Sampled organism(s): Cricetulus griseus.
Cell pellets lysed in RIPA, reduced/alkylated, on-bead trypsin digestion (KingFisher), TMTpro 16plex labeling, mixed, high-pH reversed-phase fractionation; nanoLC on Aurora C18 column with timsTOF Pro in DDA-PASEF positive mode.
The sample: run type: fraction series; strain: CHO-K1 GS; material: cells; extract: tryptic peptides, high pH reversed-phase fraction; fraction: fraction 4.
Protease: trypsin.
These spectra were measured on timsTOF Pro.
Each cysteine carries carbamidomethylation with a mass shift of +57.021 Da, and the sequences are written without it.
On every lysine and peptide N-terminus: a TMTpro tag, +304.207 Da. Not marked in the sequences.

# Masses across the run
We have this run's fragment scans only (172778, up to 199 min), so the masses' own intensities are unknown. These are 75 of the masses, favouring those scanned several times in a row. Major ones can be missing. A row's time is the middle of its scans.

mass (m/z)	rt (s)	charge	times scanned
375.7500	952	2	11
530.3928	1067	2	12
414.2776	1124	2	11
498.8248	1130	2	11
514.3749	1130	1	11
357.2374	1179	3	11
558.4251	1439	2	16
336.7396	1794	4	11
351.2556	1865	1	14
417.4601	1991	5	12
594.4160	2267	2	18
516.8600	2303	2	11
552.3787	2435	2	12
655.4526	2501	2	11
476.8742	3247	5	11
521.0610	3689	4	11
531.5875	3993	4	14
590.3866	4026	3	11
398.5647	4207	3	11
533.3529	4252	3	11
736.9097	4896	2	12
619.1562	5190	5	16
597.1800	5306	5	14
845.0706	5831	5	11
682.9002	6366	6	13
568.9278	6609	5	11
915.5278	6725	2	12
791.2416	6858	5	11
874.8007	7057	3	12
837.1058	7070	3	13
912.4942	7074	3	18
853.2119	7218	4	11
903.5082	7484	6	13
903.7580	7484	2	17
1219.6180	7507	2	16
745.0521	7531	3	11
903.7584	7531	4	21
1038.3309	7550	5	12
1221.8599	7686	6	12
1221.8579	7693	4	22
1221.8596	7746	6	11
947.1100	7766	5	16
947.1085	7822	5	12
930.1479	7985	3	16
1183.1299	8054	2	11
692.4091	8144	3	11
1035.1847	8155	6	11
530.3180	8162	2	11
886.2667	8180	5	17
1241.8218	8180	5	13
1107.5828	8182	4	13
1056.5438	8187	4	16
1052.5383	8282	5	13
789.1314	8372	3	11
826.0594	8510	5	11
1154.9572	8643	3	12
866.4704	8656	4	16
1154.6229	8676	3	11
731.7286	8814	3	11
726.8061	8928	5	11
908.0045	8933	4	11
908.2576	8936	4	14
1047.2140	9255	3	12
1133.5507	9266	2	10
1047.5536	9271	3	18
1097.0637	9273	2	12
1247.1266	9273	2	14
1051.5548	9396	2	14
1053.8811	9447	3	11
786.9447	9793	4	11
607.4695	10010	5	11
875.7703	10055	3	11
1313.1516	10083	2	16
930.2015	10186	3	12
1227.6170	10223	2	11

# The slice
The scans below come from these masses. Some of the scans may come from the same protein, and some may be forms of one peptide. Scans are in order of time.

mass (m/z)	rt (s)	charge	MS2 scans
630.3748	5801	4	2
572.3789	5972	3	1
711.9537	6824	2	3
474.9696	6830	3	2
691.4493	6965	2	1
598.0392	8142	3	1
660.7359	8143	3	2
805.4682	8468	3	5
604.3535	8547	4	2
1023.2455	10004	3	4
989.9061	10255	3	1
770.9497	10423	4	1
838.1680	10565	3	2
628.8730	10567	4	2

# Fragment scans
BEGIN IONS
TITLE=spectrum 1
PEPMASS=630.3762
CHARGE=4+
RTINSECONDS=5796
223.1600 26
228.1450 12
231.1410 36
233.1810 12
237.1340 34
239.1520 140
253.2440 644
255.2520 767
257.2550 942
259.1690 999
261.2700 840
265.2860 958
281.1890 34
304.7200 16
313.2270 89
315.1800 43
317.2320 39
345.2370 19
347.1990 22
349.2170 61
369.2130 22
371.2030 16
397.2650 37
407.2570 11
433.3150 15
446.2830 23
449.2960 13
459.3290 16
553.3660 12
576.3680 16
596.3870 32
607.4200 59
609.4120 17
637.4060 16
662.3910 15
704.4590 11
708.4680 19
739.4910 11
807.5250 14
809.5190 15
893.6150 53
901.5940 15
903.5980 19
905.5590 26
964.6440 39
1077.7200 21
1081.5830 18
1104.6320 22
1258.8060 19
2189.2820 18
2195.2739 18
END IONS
Best hit: KGVAINFVTEEDKR
Assignment confidence: good, 90%
Assigned peaks: 596.3870 b6^2, 607.4200 y2, 893.6150 b3, 964.6440 b4, 1077.7200 b5, 1081.5830 y6

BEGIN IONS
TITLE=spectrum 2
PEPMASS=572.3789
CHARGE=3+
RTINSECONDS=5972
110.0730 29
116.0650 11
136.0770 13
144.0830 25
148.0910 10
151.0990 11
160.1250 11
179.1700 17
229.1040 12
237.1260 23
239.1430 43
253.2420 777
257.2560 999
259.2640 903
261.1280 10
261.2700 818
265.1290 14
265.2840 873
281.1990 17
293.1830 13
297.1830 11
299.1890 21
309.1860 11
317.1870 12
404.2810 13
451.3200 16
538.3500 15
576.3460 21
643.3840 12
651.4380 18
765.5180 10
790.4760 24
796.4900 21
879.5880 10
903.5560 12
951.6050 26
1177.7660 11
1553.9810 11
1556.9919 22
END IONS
Best hit: VKDILSK
Assignment confidence: tentative, 50%
Could also be: VKDLLSK (speculative, 20%); VKDLISK (speculative, 20%)
I/L variants: identical fragment masses.
Assigned peaks (best match): 404.2810 b1, 451.3200 y1, 538.3500 y2, 651.4380 y3, 951.6050 b3, 1177.7660 b5

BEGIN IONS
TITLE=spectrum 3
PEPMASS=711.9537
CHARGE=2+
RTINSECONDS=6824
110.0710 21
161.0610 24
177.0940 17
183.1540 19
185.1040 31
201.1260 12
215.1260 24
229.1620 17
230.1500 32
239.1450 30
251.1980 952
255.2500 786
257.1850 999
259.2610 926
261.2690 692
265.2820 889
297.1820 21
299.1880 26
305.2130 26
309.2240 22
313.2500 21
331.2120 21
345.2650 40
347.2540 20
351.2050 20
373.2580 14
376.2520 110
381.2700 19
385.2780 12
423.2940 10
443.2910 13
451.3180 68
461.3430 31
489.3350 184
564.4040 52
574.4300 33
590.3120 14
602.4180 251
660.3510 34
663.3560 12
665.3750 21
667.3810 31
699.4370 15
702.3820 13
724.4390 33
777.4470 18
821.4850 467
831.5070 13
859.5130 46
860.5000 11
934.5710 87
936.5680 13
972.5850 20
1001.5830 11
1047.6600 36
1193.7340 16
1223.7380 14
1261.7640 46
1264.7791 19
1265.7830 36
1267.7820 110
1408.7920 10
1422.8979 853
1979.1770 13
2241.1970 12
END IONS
Best hit: AIIPCIK
Assignment confidence: tentative, 50%
Could also be: AILPCIK (tentative, 50%)
I/L variants: identical fragment masses.
Assigned peaks (best match): 305.2130 cleaved tag, 376.2520 b1, 451.3180 y1, 461.3430 a2, 489.3350 b2, 564.4040 y2, 574.4300 a3, 602.4180 b3, 724.4390 y3, 821.4850 y4, 831.5070 a5, 859.5130 b5, 934.5710 y5, 972.5850 b6, 1047.6600 y6, 1422.8979 p

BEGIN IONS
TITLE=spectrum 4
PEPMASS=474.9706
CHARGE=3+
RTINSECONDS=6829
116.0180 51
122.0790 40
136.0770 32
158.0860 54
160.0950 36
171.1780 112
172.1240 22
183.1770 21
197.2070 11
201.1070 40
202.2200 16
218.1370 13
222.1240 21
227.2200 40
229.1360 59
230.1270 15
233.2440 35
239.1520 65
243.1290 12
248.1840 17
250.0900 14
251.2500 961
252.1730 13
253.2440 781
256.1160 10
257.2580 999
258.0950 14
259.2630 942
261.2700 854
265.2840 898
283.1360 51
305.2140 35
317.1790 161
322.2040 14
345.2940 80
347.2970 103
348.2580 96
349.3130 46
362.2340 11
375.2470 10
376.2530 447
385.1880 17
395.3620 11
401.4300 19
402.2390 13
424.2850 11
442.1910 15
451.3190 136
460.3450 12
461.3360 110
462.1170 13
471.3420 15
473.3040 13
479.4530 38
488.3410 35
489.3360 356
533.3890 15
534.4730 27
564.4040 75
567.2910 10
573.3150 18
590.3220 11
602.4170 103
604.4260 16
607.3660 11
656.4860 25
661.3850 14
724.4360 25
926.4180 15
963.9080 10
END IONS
Best hit: AIIPCIK
Assignment confidence: tentative, 45%
Could also be: AILPCIK (tentative, 45%)
I/L variants: identical fragment masses.
Assigned peaks (best match): 305.2140 cleaved tag, 348.2580 a1, 376.2530 b1, 451.3190 y1, 461.3360 a2, 489.3360 b2, 564.4040 y2, 602.4170 b3, 724.4360 y3

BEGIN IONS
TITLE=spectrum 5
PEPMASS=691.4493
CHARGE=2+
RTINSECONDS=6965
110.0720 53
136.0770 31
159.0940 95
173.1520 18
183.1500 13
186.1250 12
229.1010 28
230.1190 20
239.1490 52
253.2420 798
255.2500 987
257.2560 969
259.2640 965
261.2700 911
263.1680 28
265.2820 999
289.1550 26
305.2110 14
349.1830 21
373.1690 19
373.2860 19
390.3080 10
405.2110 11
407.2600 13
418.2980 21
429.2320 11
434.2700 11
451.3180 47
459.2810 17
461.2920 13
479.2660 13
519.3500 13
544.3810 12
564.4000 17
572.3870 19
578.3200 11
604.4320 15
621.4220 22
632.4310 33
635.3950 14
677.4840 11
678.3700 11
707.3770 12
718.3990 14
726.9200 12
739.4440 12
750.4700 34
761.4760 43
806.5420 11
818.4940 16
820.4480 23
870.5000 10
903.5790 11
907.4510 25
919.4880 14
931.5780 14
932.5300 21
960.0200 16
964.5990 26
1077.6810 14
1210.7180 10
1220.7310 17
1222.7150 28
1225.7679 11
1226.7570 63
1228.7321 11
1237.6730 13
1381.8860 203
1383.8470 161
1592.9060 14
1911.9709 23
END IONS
Best hit: LTLEGIK
Assignment confidence: fair, 80%
Could also be: LTLEGLK (speculative, 10%)
I/L variants: identical fragment masses.
Assigned peaks (best match): 390.3080 a1, 418.2980 b1, 451.3180 y1, 519.3500 b2, 564.4000 y2, 604.4320 a3, 621.4220 y3, 632.4310 b3, 750.4700 y4, 761.4760 b4, 818.4940 b5, 903.5790 a6, 931.5780 b6, 964.5990 y6, 1381.8860 p

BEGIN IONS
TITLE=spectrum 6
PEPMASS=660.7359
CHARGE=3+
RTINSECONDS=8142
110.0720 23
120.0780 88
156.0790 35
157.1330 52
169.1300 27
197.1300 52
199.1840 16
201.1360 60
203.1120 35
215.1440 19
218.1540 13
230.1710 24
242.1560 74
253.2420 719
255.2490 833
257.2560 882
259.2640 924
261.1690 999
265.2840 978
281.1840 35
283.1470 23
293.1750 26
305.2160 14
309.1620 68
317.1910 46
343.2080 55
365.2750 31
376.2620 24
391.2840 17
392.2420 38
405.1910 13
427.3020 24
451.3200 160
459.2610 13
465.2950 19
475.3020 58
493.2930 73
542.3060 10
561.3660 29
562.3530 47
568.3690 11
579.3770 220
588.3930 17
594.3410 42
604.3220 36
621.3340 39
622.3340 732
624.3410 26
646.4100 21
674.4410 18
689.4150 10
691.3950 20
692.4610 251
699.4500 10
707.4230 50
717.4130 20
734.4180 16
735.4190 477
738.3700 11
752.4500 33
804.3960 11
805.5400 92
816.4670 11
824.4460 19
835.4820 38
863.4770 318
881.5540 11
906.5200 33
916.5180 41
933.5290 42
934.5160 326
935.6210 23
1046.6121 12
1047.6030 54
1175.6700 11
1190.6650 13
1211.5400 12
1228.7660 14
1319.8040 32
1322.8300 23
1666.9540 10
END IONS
Best hit: STELQALQILQK
Assignment confidence: firm, 99%
Assigned peaks: 305.2160 cleaved tag, 392.2420 b1, 451.3200 y1, 465.2950 a2, 493.2930 b2, 561.3660 y2-H2O, 562.3530 y2-NH3, 579.3770 y2, 594.3410 a3, 604.3220 b3-H2O, 622.3340 b3, 692.4610 y3, 707.4230 a4, 717.4130 b4-H2O, 735.4190 b4, 805.5400 y4, 835.4820 a5, 863.4770 b5, 906.5200 a6, 934.5160 b6, 1047.6030 b7, 1175.6700 b8, 1228.7660 y8-NH3

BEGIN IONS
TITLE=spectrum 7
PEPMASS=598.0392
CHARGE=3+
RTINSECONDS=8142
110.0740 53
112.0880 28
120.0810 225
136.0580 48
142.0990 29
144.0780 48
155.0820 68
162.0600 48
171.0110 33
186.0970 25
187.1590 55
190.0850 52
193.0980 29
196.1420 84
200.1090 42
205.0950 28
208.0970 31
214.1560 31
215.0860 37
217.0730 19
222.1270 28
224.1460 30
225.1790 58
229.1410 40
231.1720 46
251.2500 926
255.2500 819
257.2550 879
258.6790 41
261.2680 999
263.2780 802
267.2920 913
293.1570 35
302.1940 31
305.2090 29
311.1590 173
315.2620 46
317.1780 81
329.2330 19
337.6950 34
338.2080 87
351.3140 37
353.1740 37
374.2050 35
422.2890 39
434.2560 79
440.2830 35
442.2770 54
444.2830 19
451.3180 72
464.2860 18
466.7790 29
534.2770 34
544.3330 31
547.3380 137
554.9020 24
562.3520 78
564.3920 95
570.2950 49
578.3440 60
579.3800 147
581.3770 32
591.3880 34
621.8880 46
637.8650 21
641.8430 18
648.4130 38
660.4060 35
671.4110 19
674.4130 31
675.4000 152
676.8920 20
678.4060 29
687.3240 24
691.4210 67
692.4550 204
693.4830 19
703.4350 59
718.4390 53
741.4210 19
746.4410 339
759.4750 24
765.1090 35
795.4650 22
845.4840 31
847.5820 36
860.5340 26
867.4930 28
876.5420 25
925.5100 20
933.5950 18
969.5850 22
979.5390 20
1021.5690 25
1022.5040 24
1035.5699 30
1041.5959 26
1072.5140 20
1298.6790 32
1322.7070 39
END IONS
Best hit: EIFSKQK
Assignment confidence: tentative, 45%
Could also be: ELQALQILQK (speculative, 15%)
The fragments do not clearly separate these candidates.
Assigned peaks (best match): 120.0810 imm F, 434.2560 b1, 451.3180 y1, 547.3380 b2, 562.3520 y2-NH3, 579.3800 y2, 671.4110 b6^2

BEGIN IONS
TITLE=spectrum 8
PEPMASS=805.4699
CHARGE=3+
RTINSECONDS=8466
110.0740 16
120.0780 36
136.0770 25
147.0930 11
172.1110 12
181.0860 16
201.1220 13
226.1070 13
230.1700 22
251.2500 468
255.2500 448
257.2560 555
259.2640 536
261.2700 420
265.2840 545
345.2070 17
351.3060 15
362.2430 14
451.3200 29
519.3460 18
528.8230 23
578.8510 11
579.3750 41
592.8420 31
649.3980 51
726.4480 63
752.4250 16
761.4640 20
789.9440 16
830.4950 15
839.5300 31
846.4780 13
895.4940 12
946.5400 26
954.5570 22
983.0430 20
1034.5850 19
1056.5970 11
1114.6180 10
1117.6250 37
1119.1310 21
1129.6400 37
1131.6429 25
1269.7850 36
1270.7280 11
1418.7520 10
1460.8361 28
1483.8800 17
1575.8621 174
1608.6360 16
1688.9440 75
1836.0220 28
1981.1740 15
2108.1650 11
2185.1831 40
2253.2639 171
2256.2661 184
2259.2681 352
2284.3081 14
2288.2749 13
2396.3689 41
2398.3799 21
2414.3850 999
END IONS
Best hit: GFKDQIYDIFQK
Assignment confidence: good, 90%
Assigned peaks: 120.0780 imm F, 136.0770 imm Y, 362.2430 b1, 451.3200 y1, 528.8230 b4^2, 579.3750 y2, 592.8420 b5^2, 649.3980 b6^2, 726.4480 y3, 839.5300 y4, 954.5570 y5, 1117.6250 y6, 1460.8361 b7, 1575.8621 b8, 1688.9440 b9, 1836.0220 b10, 2414.3850 p

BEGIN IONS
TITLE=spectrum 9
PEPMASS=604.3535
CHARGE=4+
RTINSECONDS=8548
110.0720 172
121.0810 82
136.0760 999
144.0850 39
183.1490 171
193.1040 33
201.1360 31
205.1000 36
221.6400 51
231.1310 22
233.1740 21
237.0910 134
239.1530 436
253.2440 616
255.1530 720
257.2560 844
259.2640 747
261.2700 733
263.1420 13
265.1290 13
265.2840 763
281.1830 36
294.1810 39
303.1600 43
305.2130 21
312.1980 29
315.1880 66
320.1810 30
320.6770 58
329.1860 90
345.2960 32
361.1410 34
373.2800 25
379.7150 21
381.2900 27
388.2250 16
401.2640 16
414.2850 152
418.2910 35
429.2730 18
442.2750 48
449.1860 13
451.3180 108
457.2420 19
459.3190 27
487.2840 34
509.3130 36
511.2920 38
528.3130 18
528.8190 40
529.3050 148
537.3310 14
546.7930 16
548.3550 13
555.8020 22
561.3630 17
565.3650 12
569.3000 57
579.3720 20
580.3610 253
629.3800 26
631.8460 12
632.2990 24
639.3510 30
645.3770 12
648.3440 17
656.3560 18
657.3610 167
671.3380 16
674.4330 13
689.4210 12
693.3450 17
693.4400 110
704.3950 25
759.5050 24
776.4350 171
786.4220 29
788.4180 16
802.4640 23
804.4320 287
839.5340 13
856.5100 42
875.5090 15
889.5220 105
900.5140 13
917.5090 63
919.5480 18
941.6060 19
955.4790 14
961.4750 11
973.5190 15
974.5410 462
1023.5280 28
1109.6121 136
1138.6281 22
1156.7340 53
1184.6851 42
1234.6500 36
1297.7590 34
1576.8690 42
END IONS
The same neutral mass as scan 8, at another charge. Recurring here: scan 8's b4^2, y1, y2 and y4.
Best hit: GFKDQIYDIFQK
Assignment confidence: good, 90%
Assigned peaks: 136.0760 imm Y, 305.2130 cleaved tag, 451.3180 y1, 509.3130 b2, 528.8190 b4^2, 561.3630 y2-H2O, 579.3720 y2, 839.5340 y4, 941.6060 b3, 973.5190 b11-H2O^2, 1184.6851 b5, 1297.7590 b6
Looks chimeric with: HSQFIGYPITLYLEK [z=4] - 529.3050 b2, 580.3610 y2, 657.3610 b3, 693.4400 y3, 804.4320 b4, 856.5100 y4, 917.5090 b5, 974.5410 b6, 1234.6500 b8

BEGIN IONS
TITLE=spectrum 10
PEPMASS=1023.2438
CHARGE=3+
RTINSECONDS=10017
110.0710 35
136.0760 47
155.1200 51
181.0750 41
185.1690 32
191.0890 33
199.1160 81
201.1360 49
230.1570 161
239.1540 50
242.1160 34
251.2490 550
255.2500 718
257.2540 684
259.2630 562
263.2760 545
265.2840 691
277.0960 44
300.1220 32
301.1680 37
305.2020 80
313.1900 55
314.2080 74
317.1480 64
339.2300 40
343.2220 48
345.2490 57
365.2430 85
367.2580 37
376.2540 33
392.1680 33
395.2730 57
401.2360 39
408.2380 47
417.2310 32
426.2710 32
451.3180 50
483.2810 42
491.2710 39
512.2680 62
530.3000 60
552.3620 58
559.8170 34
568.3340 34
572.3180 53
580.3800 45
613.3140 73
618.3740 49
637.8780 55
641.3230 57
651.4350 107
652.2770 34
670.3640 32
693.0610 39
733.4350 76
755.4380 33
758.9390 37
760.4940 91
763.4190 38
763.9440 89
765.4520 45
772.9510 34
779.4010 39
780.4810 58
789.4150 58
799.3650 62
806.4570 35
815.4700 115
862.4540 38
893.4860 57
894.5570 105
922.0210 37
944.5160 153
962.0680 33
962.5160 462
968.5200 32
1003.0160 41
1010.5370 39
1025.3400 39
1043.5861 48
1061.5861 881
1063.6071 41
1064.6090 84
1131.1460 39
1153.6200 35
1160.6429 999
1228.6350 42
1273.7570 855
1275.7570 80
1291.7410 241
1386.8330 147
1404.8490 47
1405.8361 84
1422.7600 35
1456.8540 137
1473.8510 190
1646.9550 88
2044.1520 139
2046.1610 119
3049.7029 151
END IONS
Best hit: LNSNTQVVLLSATMPSDVLEVTK
Assignment confidence: firm, 99%
Assigned peaks: 314.2080 int LLS, 451.3180 y1, 512.2680 int PSDVL, 552.3620 y2, 651.4350 y3, 780.4810 y4, 789.4150 y12-NH3^2, 944.5160 b6-H2O, 962.5160 b6, 1043.5861 b7-H2O, 1061.5861 b7, 1160.6429 b8, 1273.7570 b9, 1291.7410 y9, 1386.8330 b10, 1422.7600 y10, 1456.8540 b11-NH3, 1473.8510 b11

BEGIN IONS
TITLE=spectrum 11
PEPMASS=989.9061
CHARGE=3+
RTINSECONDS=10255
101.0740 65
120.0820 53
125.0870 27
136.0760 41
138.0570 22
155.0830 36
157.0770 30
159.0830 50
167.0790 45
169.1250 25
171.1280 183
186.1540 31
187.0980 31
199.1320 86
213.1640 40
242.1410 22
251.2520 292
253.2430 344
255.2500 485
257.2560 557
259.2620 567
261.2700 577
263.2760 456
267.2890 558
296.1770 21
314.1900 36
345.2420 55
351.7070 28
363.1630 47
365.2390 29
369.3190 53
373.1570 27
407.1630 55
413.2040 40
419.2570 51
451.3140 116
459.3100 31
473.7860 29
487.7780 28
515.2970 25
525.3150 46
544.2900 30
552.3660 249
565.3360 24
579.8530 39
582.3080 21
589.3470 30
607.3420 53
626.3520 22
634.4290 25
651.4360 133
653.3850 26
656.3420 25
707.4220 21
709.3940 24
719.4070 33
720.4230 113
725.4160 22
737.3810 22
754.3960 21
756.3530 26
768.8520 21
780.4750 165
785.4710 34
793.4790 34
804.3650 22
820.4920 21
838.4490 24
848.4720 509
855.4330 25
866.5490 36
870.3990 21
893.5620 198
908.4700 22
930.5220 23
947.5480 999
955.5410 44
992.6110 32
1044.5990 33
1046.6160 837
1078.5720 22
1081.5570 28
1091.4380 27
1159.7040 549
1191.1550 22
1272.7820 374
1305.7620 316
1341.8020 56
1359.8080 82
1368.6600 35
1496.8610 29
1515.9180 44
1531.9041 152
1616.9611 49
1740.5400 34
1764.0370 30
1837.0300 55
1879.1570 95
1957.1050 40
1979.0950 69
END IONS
Best hit: NTSIQVVLLSATMPTDVLEVTK
Assignment confidence: firm, 99%
Assigned peaks: 413.2040 int PTDV, 419.2570 b1, 451.3140 y1, 552.3660 y2, 607.3420 b3, 651.4360 y3, 653.3850 y9^2, 720.4230 b4, 780.4750 y4, 848.4720 b5, 893.5620 y5, 930.5220 b6-NH3, 947.5480 b6, 1046.6160 b7, 1159.7040 b8, 1272.7820 b9, 1305.7620 y9, 1341.8020 b10-H2O, 1359.8080 b10, 1531.9041 b12

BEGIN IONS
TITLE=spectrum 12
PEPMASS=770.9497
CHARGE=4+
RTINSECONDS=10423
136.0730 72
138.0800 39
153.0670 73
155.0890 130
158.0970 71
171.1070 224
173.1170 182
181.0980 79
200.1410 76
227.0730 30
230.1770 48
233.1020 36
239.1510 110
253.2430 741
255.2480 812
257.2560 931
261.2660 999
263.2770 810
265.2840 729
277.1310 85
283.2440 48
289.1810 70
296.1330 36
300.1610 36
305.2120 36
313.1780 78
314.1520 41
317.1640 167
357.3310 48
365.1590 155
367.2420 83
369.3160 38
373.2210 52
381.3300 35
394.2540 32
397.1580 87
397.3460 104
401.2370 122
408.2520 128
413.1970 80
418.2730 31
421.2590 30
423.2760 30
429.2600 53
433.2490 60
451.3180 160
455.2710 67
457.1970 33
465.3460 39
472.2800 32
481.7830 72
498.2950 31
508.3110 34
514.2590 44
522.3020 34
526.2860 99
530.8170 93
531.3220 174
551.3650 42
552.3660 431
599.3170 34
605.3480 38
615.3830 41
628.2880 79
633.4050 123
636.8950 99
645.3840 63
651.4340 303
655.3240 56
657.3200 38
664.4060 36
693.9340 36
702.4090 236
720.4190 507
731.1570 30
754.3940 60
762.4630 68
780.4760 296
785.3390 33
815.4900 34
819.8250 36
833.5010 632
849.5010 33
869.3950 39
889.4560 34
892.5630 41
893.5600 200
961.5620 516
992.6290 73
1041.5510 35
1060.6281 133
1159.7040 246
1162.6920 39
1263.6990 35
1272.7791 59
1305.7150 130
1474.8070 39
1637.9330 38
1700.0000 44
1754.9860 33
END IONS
Compared with scan 11, this peptide measures about 113.07 Da heavier. The peaks in common include scan 11's y1, y2, y3, y4 and y5. Moved by the same mass: scan 11's b3 to 720.4190 (b4 here), b4 to 833.5010 (b5 here), b5 to 961.5620 (b6 here), b6 to 1060.6281 (b7 here), b7 to 1159.7040 (b8 here).
Best hit: LNTSIQVVLLSATMPTDVLEVTK
Assignment confidence: firm, 99%
Assigned peaks: 305.2120 cleaved tag, 451.3180 y1, 526.2860 int PTDVL, 552.3660 y2, 615.3830 b3-H2O, 651.4340 y3, 655.3240 int PTDVLE, 702.4090 b4-H2O, 720.4190 b4, 762.4630 y4-H2O, 780.4760 y4, 815.4900 b5-H2O, 833.5010 b5, 893.5600 y5, 961.5620 b6, 992.6290 y6, 1060.6281 b7, 1159.7040 b8, 1272.7791 b9

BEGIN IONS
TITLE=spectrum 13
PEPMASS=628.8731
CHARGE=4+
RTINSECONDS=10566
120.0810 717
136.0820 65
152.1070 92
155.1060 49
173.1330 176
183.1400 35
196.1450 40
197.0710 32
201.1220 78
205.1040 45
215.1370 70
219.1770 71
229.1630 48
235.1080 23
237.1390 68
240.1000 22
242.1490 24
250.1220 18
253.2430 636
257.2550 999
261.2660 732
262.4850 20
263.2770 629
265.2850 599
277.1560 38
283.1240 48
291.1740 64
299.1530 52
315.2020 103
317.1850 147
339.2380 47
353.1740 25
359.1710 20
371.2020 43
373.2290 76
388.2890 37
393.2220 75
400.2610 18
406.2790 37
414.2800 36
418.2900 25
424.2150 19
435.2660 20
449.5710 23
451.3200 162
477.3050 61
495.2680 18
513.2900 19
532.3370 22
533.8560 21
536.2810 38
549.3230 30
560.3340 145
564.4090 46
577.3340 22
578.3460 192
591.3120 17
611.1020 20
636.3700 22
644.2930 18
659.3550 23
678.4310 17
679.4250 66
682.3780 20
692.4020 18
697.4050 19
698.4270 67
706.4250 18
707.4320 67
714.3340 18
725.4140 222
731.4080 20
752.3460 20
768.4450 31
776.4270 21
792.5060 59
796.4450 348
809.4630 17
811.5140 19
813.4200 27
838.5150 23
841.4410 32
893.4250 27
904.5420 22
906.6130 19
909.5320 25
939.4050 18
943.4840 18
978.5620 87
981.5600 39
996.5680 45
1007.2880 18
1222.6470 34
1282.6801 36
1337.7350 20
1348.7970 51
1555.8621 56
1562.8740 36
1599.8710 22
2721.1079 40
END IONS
Best hit: TATFAISILQQIELDLK
Assignment confidence: firm, 99%
Assigned peaks: 120.0810 imm F, 451.3200 y1, 477.3050 b2, 560.3340 b3-H2O, 564.4090 y2, 578.3460 b3, 679.4250 y3, 725.4140 b4, 792.5060 y4, 796.4450 b5, 904.5420 y5-NH3, 909.5320 b6, 978.5620 b7-H2O, 996.5680 b7

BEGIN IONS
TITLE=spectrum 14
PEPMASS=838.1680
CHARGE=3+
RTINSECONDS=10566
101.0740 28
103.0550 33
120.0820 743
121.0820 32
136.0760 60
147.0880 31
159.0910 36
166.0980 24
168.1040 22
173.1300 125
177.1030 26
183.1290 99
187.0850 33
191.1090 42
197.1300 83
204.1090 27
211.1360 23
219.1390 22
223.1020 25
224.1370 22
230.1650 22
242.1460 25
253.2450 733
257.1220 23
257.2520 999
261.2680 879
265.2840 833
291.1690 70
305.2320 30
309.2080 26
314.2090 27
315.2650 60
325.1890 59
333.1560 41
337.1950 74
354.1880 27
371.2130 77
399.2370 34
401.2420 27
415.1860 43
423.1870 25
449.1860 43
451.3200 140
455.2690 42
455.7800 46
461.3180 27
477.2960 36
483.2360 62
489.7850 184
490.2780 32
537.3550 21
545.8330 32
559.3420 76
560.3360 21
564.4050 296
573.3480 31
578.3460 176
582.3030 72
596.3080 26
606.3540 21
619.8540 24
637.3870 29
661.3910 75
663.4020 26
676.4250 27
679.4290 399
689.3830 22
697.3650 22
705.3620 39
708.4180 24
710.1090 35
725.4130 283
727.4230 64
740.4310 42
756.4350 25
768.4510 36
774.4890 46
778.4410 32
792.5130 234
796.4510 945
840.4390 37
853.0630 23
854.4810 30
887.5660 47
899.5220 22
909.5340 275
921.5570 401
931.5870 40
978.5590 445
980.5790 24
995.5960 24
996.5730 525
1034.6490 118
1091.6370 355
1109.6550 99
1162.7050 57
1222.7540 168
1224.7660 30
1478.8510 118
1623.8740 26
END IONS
Same neutral mass as scan 13, at another charge and at about the same time. Recurring here: that scan's b4, b5, b6, b7, y1, y2, y3 and y4.
Best hit: TATFAISILQQIELDLK
Assignment confidence: firm, 99%
Assigned peaks: 120.0820 imm F, 257.1220 int QQ, 314.2090 int ISI, 451.3200 y1, 477.2960 b2, 560.3360 b3-H2O, 564.4050 y2, 578.3460 b3, 679.4290 y3, 725.4130 b4, 778.4410 b5-H2O, 792.5130 y4, 796.4510 b5, 909.5340 b6, 921.5570 y5, 978.5590 b7-H2O, 996.5730 b7, 1034.6490 y6, 1091.6370 b8-H2O, 1109.6550 b8, 1162.7050 y7, 1478.8510 b11

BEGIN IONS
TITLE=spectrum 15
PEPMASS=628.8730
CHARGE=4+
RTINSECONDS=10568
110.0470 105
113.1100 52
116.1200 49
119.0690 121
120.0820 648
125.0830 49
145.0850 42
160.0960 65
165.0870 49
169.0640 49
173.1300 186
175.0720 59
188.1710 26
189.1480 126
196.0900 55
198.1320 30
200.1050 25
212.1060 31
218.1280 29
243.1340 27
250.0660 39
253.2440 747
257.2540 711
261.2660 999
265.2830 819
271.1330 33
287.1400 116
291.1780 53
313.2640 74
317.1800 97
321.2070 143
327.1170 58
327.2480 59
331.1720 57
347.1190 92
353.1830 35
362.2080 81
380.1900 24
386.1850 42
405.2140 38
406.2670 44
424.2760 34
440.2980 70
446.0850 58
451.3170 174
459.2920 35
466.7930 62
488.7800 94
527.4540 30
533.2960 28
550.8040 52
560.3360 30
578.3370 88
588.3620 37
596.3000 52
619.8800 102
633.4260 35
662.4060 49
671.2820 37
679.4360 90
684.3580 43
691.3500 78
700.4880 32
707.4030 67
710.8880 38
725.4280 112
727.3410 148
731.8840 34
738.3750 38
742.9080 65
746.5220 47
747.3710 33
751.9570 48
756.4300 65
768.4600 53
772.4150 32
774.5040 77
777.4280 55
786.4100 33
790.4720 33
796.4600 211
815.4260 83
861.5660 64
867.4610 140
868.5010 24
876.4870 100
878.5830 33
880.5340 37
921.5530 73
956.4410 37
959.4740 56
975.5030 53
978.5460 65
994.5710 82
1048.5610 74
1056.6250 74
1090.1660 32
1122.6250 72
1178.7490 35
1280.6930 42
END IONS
The same precursor as scan 13 and at about the same time. Recurring here: that scan's b3, b4, b5, y1 and y3.
Best hit: TATFAISILQQIELDLK
Assignment confidence: good, 90%
Assigned peaks: 120.0820 imm F, 406.2670 b1, 451.3170 y1, 459.2920 b2-H2O, 560.3360 b3-H2O, 578.3370 b3, 662.4060 y3-NH3, 679.4360 y3, 707.4030 b4-H2O, 725.4280 b4, 768.4600 a5, 774.5040 y4-H2O, 796.4600 b5, 921.5530 y5, 978.5460 b7-H2O

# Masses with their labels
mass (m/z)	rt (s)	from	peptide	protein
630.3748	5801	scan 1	KGVAINFVTEEDKR	Eif4a2
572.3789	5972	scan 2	VKDILSK (I or L uncertain)	Fam98b
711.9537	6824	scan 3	AIIPCIK (I or L uncertain)	Eif4a2
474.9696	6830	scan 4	AIIPCIK (I or L uncertain)	Eif4a2
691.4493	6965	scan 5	LTLEGIK (I or L uncertain)	Eif4a2
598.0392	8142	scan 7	EIFSKQK (only a guess)	-
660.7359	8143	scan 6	STELQALQILQK	Fam98b
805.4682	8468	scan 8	GFKDQIYDIFQK	a variant or close relative of Eif4a2
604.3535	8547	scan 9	GFKDQIYDIFQK	a variant or close relative of Eif4a2
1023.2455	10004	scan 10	LNSNTQVVLLSATMPSDVLEVTK	a variant or close relative of Eif4a2
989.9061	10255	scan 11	NTSIQVVLLSATMPTDVLEVTK	Eif4a2
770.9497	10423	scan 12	LNTSIQVVLLSATMPTDVLEVTK	Eif4a2
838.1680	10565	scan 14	TATFAISILQQIELDLK	a variant or close relative of Eif4a2
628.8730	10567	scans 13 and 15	TATFAISILQQIELDLK	a variant or close relative of Eif4a2

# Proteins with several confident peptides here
- Scans 1, 3, 4, 5, 8, 9, 10, 11, 12, 13, 14 and 15: 8 peptides of RNA helicase (Eif4a2, A0A9J7FU33) or of its close relatives.
- Scans 2 and 6: 2 peptides of LOW QUALITY PROTEIN: protein FAM98B isoform X2 (Fam98b, A0A9J7JLZ0). These scans cover residues 121-132 and 178-184 of its 428 residues.